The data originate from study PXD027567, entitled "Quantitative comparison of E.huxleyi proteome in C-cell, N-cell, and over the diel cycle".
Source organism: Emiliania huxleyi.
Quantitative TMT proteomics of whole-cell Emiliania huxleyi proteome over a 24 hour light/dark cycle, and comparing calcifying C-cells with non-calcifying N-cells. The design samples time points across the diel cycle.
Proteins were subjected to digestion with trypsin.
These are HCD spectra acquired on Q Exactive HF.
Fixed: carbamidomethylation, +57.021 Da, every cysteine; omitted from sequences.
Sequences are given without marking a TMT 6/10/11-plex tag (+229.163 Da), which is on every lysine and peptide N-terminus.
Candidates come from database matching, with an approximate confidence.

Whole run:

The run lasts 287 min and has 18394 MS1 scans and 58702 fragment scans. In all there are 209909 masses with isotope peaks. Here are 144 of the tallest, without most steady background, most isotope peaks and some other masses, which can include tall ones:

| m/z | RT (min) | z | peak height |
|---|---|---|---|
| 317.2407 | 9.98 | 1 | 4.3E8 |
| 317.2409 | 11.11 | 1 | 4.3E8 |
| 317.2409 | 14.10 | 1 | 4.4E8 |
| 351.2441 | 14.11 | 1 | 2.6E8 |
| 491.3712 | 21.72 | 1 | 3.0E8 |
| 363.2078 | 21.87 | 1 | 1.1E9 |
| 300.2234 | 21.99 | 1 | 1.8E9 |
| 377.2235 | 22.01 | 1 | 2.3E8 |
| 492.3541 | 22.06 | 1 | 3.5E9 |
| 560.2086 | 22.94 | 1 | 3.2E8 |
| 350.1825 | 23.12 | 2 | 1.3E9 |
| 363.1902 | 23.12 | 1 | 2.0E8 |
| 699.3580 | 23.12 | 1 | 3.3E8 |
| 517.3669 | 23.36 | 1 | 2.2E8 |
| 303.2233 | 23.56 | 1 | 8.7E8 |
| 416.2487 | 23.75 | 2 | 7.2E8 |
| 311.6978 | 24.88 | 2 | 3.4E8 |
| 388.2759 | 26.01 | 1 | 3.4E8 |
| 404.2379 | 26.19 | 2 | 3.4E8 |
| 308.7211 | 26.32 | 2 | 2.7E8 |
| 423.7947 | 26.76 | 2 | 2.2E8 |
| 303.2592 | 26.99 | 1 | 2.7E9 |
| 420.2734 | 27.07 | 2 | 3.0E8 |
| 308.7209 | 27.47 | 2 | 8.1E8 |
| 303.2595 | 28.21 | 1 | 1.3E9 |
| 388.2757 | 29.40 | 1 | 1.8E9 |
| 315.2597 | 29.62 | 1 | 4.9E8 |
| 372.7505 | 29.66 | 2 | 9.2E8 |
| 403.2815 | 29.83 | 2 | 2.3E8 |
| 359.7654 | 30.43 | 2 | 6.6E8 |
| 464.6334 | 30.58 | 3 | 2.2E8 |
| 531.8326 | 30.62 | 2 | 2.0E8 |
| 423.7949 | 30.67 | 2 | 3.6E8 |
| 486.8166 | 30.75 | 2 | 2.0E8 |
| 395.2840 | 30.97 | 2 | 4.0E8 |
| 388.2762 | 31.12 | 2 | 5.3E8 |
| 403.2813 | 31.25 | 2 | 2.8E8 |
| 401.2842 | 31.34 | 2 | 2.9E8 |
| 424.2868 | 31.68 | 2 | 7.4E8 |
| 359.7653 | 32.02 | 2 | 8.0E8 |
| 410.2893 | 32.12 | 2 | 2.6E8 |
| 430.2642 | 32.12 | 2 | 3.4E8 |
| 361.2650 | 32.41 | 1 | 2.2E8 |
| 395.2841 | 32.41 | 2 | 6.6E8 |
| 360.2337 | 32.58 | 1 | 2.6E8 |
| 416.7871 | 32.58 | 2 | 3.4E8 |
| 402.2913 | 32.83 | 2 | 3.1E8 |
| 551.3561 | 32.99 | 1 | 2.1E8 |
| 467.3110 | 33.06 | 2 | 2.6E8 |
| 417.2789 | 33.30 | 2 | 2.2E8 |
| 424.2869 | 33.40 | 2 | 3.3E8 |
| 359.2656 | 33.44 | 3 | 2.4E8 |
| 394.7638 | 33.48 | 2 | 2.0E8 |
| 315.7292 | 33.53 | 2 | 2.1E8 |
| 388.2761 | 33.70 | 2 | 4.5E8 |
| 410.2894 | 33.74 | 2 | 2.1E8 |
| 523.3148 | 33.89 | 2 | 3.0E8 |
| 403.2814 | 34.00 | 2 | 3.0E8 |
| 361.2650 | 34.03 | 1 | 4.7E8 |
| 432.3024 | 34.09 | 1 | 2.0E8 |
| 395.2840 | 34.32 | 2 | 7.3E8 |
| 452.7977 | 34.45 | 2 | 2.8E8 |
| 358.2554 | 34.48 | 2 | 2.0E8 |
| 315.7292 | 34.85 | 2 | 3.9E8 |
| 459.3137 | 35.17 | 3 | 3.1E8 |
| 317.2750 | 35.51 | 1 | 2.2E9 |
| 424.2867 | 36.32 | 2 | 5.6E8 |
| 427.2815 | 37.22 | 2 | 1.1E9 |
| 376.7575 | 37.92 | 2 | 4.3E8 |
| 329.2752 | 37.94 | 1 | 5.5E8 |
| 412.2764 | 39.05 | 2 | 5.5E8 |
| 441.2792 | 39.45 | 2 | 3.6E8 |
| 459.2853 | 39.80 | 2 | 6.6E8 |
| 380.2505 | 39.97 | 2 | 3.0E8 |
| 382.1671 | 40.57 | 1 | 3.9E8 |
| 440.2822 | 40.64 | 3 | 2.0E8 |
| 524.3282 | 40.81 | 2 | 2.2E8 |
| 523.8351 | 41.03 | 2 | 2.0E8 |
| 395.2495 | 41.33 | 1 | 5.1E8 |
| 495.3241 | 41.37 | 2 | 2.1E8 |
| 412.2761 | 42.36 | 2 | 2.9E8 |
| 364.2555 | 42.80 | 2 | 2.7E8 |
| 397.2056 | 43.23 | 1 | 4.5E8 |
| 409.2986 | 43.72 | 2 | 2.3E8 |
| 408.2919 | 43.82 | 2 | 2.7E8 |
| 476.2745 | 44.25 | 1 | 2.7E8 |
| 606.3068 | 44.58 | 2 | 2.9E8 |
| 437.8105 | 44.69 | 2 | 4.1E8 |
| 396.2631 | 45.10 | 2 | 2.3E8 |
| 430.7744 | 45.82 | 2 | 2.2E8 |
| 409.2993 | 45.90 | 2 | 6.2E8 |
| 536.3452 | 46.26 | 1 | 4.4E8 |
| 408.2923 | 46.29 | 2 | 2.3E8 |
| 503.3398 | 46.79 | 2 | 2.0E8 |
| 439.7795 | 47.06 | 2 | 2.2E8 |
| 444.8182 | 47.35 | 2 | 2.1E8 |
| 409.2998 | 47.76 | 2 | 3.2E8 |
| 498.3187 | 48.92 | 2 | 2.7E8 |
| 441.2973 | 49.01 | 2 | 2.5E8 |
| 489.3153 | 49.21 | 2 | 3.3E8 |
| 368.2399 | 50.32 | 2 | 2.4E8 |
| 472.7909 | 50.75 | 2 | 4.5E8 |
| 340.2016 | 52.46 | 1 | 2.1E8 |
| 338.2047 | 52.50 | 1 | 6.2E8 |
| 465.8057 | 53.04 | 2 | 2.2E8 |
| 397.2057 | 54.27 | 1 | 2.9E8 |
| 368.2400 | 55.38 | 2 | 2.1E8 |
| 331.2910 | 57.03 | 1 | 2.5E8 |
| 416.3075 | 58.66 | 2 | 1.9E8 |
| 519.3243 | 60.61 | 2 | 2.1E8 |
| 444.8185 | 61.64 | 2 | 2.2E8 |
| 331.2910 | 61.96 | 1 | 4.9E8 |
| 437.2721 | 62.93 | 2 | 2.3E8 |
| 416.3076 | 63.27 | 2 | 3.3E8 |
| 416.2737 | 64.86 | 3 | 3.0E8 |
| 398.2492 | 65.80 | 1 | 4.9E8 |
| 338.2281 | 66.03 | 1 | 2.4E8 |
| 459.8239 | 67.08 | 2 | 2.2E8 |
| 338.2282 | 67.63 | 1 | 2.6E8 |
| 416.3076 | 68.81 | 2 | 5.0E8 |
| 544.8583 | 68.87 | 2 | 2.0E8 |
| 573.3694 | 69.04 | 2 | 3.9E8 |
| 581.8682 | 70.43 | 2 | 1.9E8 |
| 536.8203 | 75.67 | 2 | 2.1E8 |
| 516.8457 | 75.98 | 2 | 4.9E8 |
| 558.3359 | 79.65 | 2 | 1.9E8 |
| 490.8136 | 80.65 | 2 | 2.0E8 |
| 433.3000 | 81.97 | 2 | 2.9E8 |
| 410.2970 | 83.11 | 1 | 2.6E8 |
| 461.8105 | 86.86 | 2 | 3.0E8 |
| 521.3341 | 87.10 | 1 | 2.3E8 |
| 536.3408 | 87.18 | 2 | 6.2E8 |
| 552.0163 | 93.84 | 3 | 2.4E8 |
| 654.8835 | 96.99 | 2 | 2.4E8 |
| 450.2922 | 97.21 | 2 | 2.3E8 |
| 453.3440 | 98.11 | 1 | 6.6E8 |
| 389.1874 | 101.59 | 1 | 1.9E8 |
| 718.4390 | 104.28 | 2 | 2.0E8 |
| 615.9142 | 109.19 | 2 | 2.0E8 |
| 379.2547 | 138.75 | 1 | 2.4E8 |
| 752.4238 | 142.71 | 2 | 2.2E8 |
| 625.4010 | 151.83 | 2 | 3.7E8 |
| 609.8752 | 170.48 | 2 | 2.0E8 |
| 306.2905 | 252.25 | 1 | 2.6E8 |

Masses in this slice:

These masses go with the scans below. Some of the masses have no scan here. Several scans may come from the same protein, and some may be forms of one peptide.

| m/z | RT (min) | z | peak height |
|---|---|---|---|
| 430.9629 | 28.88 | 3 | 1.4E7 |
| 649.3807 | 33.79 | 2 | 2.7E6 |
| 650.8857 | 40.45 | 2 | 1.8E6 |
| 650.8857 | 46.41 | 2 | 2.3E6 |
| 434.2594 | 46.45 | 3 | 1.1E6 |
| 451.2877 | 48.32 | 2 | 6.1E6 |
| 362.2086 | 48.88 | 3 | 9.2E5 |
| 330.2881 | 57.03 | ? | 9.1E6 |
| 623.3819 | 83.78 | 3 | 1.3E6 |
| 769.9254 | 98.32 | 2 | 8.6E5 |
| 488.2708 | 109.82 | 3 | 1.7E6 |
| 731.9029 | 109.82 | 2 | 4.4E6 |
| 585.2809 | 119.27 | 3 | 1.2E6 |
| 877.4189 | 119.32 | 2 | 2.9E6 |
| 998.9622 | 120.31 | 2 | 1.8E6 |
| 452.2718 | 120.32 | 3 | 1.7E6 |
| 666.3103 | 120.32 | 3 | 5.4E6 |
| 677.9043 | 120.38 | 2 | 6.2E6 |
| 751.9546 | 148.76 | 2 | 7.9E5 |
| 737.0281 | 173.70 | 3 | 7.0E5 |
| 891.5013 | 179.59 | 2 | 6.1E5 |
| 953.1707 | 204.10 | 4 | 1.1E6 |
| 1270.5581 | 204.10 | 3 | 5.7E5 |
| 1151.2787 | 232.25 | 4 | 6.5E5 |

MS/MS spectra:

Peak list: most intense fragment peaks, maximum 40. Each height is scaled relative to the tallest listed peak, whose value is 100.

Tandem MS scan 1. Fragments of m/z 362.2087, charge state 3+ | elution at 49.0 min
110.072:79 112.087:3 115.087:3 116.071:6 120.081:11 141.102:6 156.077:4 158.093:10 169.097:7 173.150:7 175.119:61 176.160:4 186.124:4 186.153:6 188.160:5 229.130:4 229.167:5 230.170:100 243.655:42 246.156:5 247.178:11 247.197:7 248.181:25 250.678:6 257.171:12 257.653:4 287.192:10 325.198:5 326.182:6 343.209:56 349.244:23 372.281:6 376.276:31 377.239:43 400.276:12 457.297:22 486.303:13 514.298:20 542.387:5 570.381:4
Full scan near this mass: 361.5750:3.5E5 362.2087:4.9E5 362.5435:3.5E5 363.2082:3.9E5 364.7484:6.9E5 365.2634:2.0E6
Labelled peaks:
mz,ion
175.12,y1 +R
246.16,y2 +A
343.21,y3 +P
377.24,b1 +F
514.30,b2 +H
257.65,b2^2+
158.09,y1-NH3
229.13,y2-NH3
325.20,y3-H2O
326.18,y3-NH3
349.24,a1
486.30,a2
141.10,int PA-CO
169.10,int PA
110.07,H immonium
112.09,R-NH3 immonium
120.08,F immonium
230.17,tag ion
Rank 1: FHIDPAR (0.95)
From: Uncharacterized protein (EMIHUDRAFT_464453, R1DYC6)

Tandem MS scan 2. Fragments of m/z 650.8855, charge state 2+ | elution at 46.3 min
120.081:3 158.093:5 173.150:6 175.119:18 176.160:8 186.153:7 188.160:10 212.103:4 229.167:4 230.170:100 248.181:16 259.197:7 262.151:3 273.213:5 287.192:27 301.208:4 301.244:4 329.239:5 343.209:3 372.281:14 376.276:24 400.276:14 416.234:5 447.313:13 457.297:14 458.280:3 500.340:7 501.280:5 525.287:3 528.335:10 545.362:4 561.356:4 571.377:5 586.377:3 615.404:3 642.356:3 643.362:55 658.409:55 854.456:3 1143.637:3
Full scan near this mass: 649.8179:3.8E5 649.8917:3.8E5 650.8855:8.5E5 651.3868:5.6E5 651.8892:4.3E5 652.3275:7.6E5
Labelled peaks:
mz,ion
376.28,y1 +K
447.31,y2 +A
561.36,y3 +N
658.41,y4 +P
287.19,b1 +G
400.28,b2 +L
457.30,b3 +G
528.34,b4 +A
643.36,b5 +D
854.46,b7 +PN
259.20,a1
372.28,a2
500.34,a4
212.10,int PN
230.17,tag ion
Rank 1: GLGADPNAK (0.99)
From: WW domain-containing protein (EMIHUDRAFT_460414, R1G023)

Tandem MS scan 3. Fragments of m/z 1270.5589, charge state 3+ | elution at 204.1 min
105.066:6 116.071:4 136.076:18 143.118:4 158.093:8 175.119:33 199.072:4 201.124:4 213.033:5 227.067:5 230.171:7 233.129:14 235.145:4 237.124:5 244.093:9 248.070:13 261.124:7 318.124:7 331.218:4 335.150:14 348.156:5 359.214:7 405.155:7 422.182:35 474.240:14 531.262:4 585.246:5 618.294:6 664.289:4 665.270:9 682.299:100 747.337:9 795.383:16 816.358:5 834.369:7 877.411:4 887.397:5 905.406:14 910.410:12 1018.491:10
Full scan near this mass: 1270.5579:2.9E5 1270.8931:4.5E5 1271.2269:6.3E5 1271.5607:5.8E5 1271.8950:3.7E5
Labelled peaks:
mz,ion
175.12,y1 +R
335.15,y2 +C
422.18,y3 +S
585.25,y4 +Y
682.30,y5 +P
795.38,y6 +L
910.41,y7 +D
359.21,b1 +E
474.24,b2 +D
531.26,b3 +G
618.29,b4 +S
747.34,b5 +E
834.37,b6 +S
905.41,b7 +A
1018.49,b8 +I
158.09,y1-NH3
318.12,y2-NH3
405.16,y3-NH3
664.29,y5-H2O
665.27,y5-NH3
816.36,b6-H2O
887.40,b7-H2O
331.22,a1
877.41,a7
233.13,int PY-CO
244.09,int DQ
248.07,int CS
261.12,int PY
348.16,int PYS
136.08,Y immonium
230.17,tag ion
Rank 1: EDGSESAIECSGDTYVLDQAEEDGIDLPYSCR (0.90)
From: Ferredoxin (EMIHUDRAFT_75661, R1ECK8)

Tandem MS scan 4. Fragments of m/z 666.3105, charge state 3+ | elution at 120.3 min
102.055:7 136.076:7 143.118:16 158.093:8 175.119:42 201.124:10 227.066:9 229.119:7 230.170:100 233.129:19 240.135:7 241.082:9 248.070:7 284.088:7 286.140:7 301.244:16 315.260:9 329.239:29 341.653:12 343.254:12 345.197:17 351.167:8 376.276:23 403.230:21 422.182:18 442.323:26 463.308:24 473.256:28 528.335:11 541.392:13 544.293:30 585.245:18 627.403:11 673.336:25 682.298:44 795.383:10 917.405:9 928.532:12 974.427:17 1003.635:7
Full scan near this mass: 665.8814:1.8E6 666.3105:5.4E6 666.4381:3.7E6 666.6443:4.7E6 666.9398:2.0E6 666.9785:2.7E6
Relative to scan 3, the neutral mass is about 1812.75 Da lighter. Recurring here: that scan's y1, y3, y4, y5 and y6.
Labelled peaks:
mz,ion
175.12,y1 +R
422.18,y3 +SC
585.25,y4 +Y
682.30,y5 +P
341.65,y5^2+
795.38,y6 +L
345.20,b1 +D
473.26,b2 +Q
544.29,b3 +A
673.34,b4 +E
917.41,b6 +ED
974.43,b7 +G
158.09,y1-NH3
286.14,int DGI
102.06,E immonium
136.08,Y immonium
230.17,tag ion
Rank 1: DQAEEDGIDLPYSCR (0.99)
From: Ferredoxin (EMIHUDRAFT_75661, R1ECK8)

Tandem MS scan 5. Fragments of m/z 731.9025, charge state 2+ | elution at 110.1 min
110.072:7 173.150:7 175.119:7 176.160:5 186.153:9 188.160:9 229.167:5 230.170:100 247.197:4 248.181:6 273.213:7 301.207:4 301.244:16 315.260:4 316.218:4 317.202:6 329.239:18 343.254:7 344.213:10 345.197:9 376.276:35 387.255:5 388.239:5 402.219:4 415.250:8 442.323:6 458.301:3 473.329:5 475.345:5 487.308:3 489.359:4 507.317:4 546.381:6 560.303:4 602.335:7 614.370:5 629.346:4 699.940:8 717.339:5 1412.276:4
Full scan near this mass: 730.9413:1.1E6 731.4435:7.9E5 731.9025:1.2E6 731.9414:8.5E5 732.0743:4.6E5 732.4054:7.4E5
Labelled peaks:
mz,ion
376.28,y1 +K
489.36,y2 +I
546.38,y3 +G
345.20,b1 +D
402.22,b2 +G
717.34,b4 +WE
317.20,a1
560.30,a3
230.17,tag ion
Rank 1: DGWEAEGIK (0.99)
From: UV excision repair protein RAD23 (EMIHUDRAFT_214612, R1DKC7)

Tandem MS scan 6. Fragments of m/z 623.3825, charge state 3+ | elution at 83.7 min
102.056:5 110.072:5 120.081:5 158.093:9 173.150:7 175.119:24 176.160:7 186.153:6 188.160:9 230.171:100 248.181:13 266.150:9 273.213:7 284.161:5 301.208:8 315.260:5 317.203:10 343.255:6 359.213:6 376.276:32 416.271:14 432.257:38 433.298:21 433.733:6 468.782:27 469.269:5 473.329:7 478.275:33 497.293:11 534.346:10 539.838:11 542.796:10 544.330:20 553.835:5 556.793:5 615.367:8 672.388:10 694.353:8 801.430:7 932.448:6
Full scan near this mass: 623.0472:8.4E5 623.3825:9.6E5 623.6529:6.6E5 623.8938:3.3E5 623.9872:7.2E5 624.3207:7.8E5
Labelled peaks:
mz,ion
376.28,y1 +K
433.30,y2 +G
534.35,y3 +T
301.21,b1 +A
468.78,b4^2+ +KYD
497.29,b5^2+ +G
553.84,b6^2+ +I
416.27,y2-NH3
273.21,a1
230.17,tag ion
Rank 1: AKYDGIVQTGK isolated at M+1 (0.99)
From: Mitochondrial carrier protein (EMIHUDRAFT_222552, R1E045)

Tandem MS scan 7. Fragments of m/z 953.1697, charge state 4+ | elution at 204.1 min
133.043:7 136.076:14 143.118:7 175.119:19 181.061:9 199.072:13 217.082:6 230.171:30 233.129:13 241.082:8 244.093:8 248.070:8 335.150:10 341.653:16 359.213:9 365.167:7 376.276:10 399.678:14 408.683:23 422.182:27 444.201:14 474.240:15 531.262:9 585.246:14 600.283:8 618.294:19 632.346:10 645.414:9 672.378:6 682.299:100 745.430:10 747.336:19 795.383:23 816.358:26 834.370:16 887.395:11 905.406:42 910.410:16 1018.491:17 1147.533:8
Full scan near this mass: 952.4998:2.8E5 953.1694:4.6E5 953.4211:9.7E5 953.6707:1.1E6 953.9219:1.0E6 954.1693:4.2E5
The same neutral mass as scan 3, at another charge and at about the same time. Shared peaks include scan 3's b8, y1, y2, y3, y4, y5, y6 and y7.
Labelled peaks:
mz,ion
175.12,y1 +R
335.15,y2 +C
422.18,y3 +S
585.25,y4 +Y
682.30,y5 +P
341.65,y5^2+
795.38,y6 +L
910.41,y7 +D
359.21,b1 +E
474.24,b2 +D
531.26,b3 +G
618.29,b4 +S
747.34,b5 +E
834.37,b6 +S
905.41,b7 +A
1018.49,b8 +I
1147.53,b9 +E
600.28,b4-H2O
816.36,b6-H2O
887.40,b7-H2O
199.07,int SE-H2O
217.08,int SE
244.09,int DQ
248.07,int CS
133.04,C(cam) immonium
136.08,Y immonium
230.17,tag ion
Rank 1: EDGSESAIECSGDTYVLDQAEEDGIDLPYSCR (0.99)
From: Ferredoxin (EMIHUDRAFT_75661, R1ECK8)

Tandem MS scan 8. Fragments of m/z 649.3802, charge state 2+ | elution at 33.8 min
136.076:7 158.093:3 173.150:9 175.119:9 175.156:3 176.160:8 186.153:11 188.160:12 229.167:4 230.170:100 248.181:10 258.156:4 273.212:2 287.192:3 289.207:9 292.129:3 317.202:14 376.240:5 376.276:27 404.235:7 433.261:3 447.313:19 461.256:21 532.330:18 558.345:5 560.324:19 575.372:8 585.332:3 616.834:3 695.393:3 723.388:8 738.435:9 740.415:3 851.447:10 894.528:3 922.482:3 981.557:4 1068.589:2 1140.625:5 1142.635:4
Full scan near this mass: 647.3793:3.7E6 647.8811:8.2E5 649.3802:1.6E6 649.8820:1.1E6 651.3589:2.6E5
Labelled peaks:
mz,ion
376.28,y1 +K
447.31,y2 +A
575.37,y3 +Q
738.44,y4 +Y
894.53,y6 +GV
981.56,y7 +S
317.20,b1 +S
404.24,b2 +S
461.26,b3 +G
560.32,b4 +V
723.39,b5 +Y
851.45,b6 +Q
922.48,b7 +A
558.35,y3-NH3
289.21,a1
376.24,a2
433.26,a3
532.33,a4
695.39,a5
292.13,int YQ
136.08,Y immonium
230.17,tag ion
Rank 1: SSGVYQAK (0.99)
From: WW domain-containing protein (EMIHUDRAFT_460414, R1G023)

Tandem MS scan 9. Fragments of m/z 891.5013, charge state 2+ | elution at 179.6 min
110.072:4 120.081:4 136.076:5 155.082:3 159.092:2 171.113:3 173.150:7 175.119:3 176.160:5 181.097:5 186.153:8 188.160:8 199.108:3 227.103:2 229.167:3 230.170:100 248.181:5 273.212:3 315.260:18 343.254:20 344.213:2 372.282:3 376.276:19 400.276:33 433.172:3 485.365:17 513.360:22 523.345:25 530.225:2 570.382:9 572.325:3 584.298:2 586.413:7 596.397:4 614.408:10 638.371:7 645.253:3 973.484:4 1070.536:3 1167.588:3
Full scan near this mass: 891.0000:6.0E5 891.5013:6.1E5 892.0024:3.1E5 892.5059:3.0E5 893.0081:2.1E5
Labelled peaks:
mz,ion
376.28,y1 +K
523.35,y2 +F
638.37,y3 +D
973.48,y6 +GYD
1070.54,y7 +P
1167.59,y8 +P
584.30,y8^2+
343.25,b1 +L
400.28,b2 +G
513.36,b3 +L
614.41,b4 +T
596.40,b4-H2O
315.26,a1
372.28,a2
485.37,a3
586.41,a4
155.08,int PG
171.11,int GL
181.10,int TP-H2O
199.11,int TP
433.17,int PGYD
530.23,int PPGYD
645.25,int PPGYDD
120.08,F immonium
136.08,Y immonium
230.17,tag ion
Rank 1: LGLTPPGYDDFK isolated at M+1 (0.99)
From: GST C-terminal domain-containing protein (EMIHUDRAFT_456267, R1D888)

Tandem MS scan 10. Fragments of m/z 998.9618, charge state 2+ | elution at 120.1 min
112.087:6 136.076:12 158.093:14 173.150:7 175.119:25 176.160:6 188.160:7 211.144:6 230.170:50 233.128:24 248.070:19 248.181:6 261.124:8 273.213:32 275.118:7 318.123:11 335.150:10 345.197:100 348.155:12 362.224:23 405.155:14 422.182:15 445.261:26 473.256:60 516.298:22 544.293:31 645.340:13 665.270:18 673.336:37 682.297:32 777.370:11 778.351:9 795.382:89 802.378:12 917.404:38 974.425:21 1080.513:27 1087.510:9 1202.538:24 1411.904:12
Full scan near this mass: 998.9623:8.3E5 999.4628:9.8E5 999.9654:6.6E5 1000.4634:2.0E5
The same neutral mass as scan 4, at another charge and at about the same time. Recurring here: that scan's b3, b4, b6, b7, y1, y3, y5 and y6.
Labelled peaks:
mz,ion
175.12,y1 +R
335.15,y2 +C
422.18,y3 +S
682.30,y5 +PY
795.38,y6 +L
1080.51,y9 +GID
345.20,b1 +D
473.26,b2 +Q
544.29,b3 +A
673.34,b4 +E
802.38,b5 +E
917.40,b6 +D
974.43,b7 +G
1087.51,b8 +I
1202.54,b9 +D
158.09,y1-NH3
318.12,y2-NH3
405.16,y3-NH3
665.27,y5-NH3
777.37,y6-H2O
778.35,y6-NH3
445.26,a2
516.30,a3
645.34,a4
211.14,int LP
233.13,int PY-CO
248.07,int SC
261.12,int PY
348.16,int PYS
112.09,R-NH3 immonium
136.08,Y immonium
230.17,tag ion
Rank 1: DQAEEDGIDLPYSCR (0.99)
From: Ferredoxin (EMIHUDRAFT_75661, R1ECK8)

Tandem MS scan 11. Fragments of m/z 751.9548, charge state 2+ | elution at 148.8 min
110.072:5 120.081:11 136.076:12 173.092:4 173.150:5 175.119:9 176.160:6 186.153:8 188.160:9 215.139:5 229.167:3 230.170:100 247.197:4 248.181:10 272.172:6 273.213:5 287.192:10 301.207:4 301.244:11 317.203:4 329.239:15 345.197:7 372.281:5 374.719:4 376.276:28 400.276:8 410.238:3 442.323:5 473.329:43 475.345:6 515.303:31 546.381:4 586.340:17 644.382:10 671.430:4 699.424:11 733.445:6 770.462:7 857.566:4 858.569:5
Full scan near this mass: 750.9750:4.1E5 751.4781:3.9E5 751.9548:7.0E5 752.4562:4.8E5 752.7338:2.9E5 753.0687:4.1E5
Labelled peaks:
mz,ion
376.28,y1 +K
473.33,y2 +P
733.45,y4 +PY
287.19,b1 +G
400.28,b2 +L
515.30,b3 +D
586.34,b4 +A
699.42,b5 +L
770.46,b6 +A
372.28,a2
671.43,a5
136.08,Y immonium
230.17,tag ion
Rank 1: GLDALAPYPK (0.99)
From: GST C-terminal domain-containing protein (EMIHUDRAFT_456267, R1D888)

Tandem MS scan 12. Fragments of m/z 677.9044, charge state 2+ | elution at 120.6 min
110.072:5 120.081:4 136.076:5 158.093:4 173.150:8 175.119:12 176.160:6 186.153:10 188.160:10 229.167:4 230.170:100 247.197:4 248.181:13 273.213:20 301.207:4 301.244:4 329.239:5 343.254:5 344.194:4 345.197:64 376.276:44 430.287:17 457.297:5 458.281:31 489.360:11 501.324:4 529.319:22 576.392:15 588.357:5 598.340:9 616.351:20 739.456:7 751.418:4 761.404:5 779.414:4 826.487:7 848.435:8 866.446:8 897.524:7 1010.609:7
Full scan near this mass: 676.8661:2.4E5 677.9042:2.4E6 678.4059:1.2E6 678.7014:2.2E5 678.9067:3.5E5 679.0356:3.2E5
Labelled peaks:
mz,ion
376.28,y1 +K
489.36,y2 +I
576.39,y3 +S
739.46,y4 +Y
826.49,y5 +S
897.52,y6 +A
1010.61,y7 +L
345.20,b1 +D
458.28,b2 +L
529.32,b3 +A
616.35,b4 +S
779.41,b5 +Y
866.45,b6 +S
598.34,b4-H2O
761.40,b5-H2O
848.44,b6-H2O
430.29,a2
501.32,a3
588.36,a4
751.42,a5
136.08,Y immonium
230.17,tag ion
Rank 1: DLASYSIK (0.99)
From: UV excision repair protein RAD23 (EMIHUDRAFT_214612, R1DKC7)

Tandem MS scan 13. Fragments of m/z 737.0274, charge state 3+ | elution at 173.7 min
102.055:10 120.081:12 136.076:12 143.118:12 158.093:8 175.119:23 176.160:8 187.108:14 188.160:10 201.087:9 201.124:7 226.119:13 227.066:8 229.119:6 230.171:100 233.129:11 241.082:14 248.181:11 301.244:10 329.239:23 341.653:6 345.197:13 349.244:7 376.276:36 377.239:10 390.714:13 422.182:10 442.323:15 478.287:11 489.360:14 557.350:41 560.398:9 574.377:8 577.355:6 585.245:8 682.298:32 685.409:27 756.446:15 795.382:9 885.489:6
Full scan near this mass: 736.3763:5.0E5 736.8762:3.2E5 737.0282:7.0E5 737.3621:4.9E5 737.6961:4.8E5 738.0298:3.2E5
Relative to scan 4, this peptide measures about 212.15 Da heavier. The peaks in common include scan 4's y1, y3, y4, y5, y5^2+ and y6. Moved by the same mass: that scan's b1 to 557.35 (b3 here), b2 to 685.41 (b4 here), b3 to 756.45 (b5 here), b4 to 885.49 (b6 here).
Labelled peaks:
mz,ion
175.12,y1 +R
422.18,y3 +SC
585.25,y4 +Y
682.30,y5 +P
341.65,y5^2+
795.38,y6 +L
329.24,b1 +V
442.32,b2 +L
557.35,b3 +D
685.41,b4 +Q
756.45,b5 +A
885.49,b6 +E
158.09,y1-NH3
301.24,a1
102.06,E immonium
136.08,Y immonium
230.17,tag ion
Rank 1: VLDQAEEDGIDLPYSCR (0.99)
From: Ferredoxin (EMIHUDRAFT_75661, R1ECK8)

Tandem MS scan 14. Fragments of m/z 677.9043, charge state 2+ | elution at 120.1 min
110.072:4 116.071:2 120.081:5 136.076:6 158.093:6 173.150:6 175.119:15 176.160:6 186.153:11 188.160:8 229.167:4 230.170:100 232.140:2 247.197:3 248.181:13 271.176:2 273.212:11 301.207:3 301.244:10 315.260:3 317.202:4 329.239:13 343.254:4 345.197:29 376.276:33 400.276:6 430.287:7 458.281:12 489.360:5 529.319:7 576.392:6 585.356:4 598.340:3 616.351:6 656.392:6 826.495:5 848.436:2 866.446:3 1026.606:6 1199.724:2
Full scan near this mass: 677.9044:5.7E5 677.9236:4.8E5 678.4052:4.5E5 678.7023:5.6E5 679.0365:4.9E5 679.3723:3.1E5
Same precursor as scan 12. Recurring here: scan 12's b2, b3, b4, b6, y1, y2, y3 and y5.
Labelled peaks:
mz,ion
376.28,y1 +K
489.36,y2 +I
576.39,y3 +S
826.50,y5 +SY
345.20,b1 +D
458.28,b2 +L
529.32,b3 +A
616.35,b4 +S
866.45,b6 +YS
598.34,b4-H2O
848.44,b6-H2O
317.20,a1
430.29,a2
136.08,Y immonium
230.17,tag ion
Rank 1: DLASYSIK (0.99)
From: UV excision repair protein RAD23 (EMIHUDRAFT_214612, R1DKC7)

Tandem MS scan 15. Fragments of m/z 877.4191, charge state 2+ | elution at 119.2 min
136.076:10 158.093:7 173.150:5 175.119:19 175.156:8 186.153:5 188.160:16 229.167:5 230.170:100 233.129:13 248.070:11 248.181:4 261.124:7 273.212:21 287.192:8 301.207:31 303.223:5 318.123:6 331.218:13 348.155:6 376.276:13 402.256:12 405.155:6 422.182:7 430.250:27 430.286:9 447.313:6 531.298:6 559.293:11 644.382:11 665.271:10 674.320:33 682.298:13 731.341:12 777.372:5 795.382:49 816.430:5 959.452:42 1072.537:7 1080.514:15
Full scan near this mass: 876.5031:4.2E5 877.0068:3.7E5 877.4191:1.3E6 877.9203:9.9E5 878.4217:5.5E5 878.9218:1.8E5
Relative to scan 10, the neutral mass is about 243.09 Da lighter. Shared peaks include scan 10's y1, y3, y5, y6 and y9. Moved by the same mass: scan 10's b3 to 301.21 (b1 here), b4 to 430.25 (b2 here), b5 to 559.29 (b3 here), b6 to 674.32 (b4 here), b7 to 731.34 (b5 here).
Labelled peaks:
mz,ion
175.12,y1 +R
422.18,y3 +SC
682.30,y5 +PY
795.38,y6 +L
1080.51,y9 +GID
301.21,b1 +A
430.25,b2 +E
559.29,b3 +E
674.32,b4 +D
731.34,b5 +G
959.45,b7 +ID
1072.54,b8 +L
158.09,y1-NH3
318.12,y2-NH3
405.16,y3-NH3
665.27,y5-NH3
777.37,y6-H2O
273.21,a1
402.26,a2
531.30,a3
233.13,int PY-CO
248.07,int SC
261.12,int PY
348.16,int PYS
136.08,Y immonium
230.17,tag ion
Rank 1: AEEDGIDLPYSCR (0.99)
From: Ferredoxin (EMIHUDRAFT_75661, R1ECK8)

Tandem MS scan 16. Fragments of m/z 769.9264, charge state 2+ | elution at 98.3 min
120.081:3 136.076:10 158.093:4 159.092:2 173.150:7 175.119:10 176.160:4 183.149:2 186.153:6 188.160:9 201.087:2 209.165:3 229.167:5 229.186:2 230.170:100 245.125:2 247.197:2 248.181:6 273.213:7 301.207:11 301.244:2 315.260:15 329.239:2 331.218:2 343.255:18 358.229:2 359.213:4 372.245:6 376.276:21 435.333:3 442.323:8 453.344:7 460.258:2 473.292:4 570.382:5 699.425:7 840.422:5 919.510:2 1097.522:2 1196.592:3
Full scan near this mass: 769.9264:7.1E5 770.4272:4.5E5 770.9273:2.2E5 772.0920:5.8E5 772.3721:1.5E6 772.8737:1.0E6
Labelled peaks:
mz,ion
175.12,y1 +R
840.42,y8
1097.52,y10 +QE
1196.59,y11 +V
343.26,b1 +I
442.32,b2 +V
570.38,b3 +Q
699.43,b4 +E
919.51,b6 +YG
158.09,y1-NH3
245.13,y2-NH3
315.26,a1
136.08,Y immonium
230.17,tag ion
Rank 1: IVQEYGASSLSR (0.99)
From: Mitochondrial carrier protein (EMIHUDRAFT_222552, R1E045)

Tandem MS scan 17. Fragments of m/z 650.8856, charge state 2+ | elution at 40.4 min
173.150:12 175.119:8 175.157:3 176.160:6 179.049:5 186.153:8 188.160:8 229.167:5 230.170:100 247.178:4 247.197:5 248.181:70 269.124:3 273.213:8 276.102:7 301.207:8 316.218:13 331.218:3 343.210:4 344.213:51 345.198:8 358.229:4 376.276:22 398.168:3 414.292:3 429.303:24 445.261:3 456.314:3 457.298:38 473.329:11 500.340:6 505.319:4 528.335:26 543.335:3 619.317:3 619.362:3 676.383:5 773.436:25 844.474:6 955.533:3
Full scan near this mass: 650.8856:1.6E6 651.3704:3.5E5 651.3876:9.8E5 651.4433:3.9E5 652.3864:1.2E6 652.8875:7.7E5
The same precursor as scan 2, but 6 min earlier. Shared peaks include that scan's b3, b4 and y1.
Labelled peaks:
mz,ion
376.28,y1 +K
773.44,y5
844.47,y6 +A
457.30,b3 +GLG
528.34,b4 +A
429.30,a3
500.34,a4
398.17,int ADPN
230.17,tag ion
Rank 1: GLGADPNAK (0.70); or GGLADPNAK (0.10)
From: WW domain-containing protein (EMIHUDRAFT_460414, R1G023), if the peptide is right

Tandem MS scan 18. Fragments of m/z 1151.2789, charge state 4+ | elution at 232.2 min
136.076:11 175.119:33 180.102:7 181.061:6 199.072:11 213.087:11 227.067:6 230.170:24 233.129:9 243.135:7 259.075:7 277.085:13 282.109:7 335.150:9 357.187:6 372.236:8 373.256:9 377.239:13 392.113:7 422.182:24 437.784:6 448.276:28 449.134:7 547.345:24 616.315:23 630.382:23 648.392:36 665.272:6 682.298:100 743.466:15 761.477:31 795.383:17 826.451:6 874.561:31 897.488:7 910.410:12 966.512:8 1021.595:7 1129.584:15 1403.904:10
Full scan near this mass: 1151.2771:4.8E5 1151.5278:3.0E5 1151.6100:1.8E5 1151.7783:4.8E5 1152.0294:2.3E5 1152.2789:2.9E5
Labelled peaks:
mz,ion
175.12,y1 +R
335.15,y2 +C
422.18,y3 +S
682.30,y5 +PY
795.38,y6 +L
910.41,y7 +D
377.24,b1 +F
448.28,b2 +A
547.35,b3 +V
648.39,b4 +T
761.48,b5 +L
874.56,b6 +I
1021.60,b7 +M[Oxidation]
665.27,y5-NH3
630.38,b4-H2O
743.47,b5-H2O
243.14,int IE
259.08,int M[Oxidation]E-H2O
277.09,int M[Oxidation]E
392.11,int M[Oxidation]ED
449.13,int M[Oxidation]EDG
136.08,Y immonium
230.17,tag ion
Rank 1: FAVTLIM[Oxidation]EDGSESAIECSGDTYVLDQAEEDGIDLPYSCR isolated at M+1 (0.90)
From: Ferredoxin (EMIHUDRAFT_75661, R1ECK8)

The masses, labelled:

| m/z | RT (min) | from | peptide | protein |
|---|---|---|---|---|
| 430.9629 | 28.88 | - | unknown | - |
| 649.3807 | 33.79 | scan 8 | SSGVYQAK | WW domain-containing protein (R1G023) |
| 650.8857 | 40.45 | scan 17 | GLGADPNAK (uncertain) | WW domain-containing protein (R1G023), if the peptide is right |
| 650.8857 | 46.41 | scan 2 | GLGADPNAK | WW domain-containing protein (R1G023) |
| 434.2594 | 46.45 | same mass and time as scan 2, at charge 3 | GLGADPNAK | WW domain-containing protein (R1G023) |
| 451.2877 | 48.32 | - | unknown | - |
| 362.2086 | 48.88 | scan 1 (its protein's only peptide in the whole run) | FHIDPAR | Uncharacterized protein (R1DYC6) (rests on one peptide) |
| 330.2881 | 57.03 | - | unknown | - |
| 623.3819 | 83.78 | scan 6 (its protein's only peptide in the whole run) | AKYDGIVQTGK isolated at M+1 | Mitochondrial carrier protein (R1E045) (rests on one peptide) |
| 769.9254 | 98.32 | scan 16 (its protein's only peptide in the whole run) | IVQEYGASSLSR | Mitochondrial carrier protein (R1E045) (rests on one peptide) |
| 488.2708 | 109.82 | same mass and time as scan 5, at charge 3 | DGWEAEGIK | UV excision repair protein RAD23 (R1DKC7) |
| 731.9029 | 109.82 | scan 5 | DGWEAEGIK | UV excision repair protein RAD23 (R1DKC7) |
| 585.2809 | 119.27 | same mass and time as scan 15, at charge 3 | AEEDGIDLPYSCR | Ferredoxin (R1ECK8) |
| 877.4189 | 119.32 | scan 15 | AEEDGIDLPYSCR | Ferredoxin (R1ECK8) |
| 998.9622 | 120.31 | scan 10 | DQAEEDGIDLPYSCR | Ferredoxin (R1ECK8) |
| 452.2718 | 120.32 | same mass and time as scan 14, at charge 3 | DLASYSIK | UV excision repair protein RAD23 (R1DKC7) |
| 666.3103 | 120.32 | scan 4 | DQAEEDGIDLPYSCR | Ferredoxin (R1ECK8) |
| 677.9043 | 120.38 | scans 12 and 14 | DLASYSIK | UV excision repair protein RAD23 (R1DKC7) |
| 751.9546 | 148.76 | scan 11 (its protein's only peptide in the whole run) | GLDALAPYPK | GST C-terminal domain-containing protein (R1D888) (rests on one peptide) |
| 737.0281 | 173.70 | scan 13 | VLDQAEEDGIDLPYSCR | Ferredoxin (R1ECK8) |
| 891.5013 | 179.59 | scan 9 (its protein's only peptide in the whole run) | LGLTPPGYDDFK isolated at M+1 | GST C-terminal domain-containing protein (R1D888) (rests on one peptide) |
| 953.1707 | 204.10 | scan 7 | EDGSESAIECSGDTYVLDQAEEDGIDLPYSCR | Ferredoxin (R1ECK8) |
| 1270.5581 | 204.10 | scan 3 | EDGSESAIECSGDTYVLDQAEEDGIDLPYSCR | Ferredoxin (R1ECK8) |
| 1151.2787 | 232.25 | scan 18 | FAVTLIM[Oxidation]EDGSESAIECSGDTYVLDQAEEDGIDLPYSCR isolated at M+1 | Ferredoxin (R1ECK8) |

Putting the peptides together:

- Scans 2 and 8: 2 peptides of WW domain-containing protein (EMIHUDRAFT_460414, R1G023). These scans cover residues 104-111 and 153-161 of its 183 residues. Scan 17 may belong here too.
- Scans 3, 4, 7, 10, 13, 15 and 18: 5 peptides of Ferredoxin (EMIHUDRAFT_75661, R1ECK8). These scans cover residues 2-40 of its 92 residues.
- Scans 5, 12 and 14: 2 peptides of UV excision repair protein RAD23 (EMIHUDRAFT_214612, R1DKC7). These scans cover residues 39-47 and 60-67 of its 206 residues.
- Scans 6 and 16: 2 peptides of Mitochondrial carrier protein (EMIHUDRAFT_222552, R1E045). These scans cover residues 169-180 and 251-261 of its 314 residues.
- Scans 9 and 11: 2 peptides of GST C-terminal domain-containing protein (EMIHUDRAFT_456267, R1D888). These scans cover residues 30-41 and 117-126 of its 196 residues.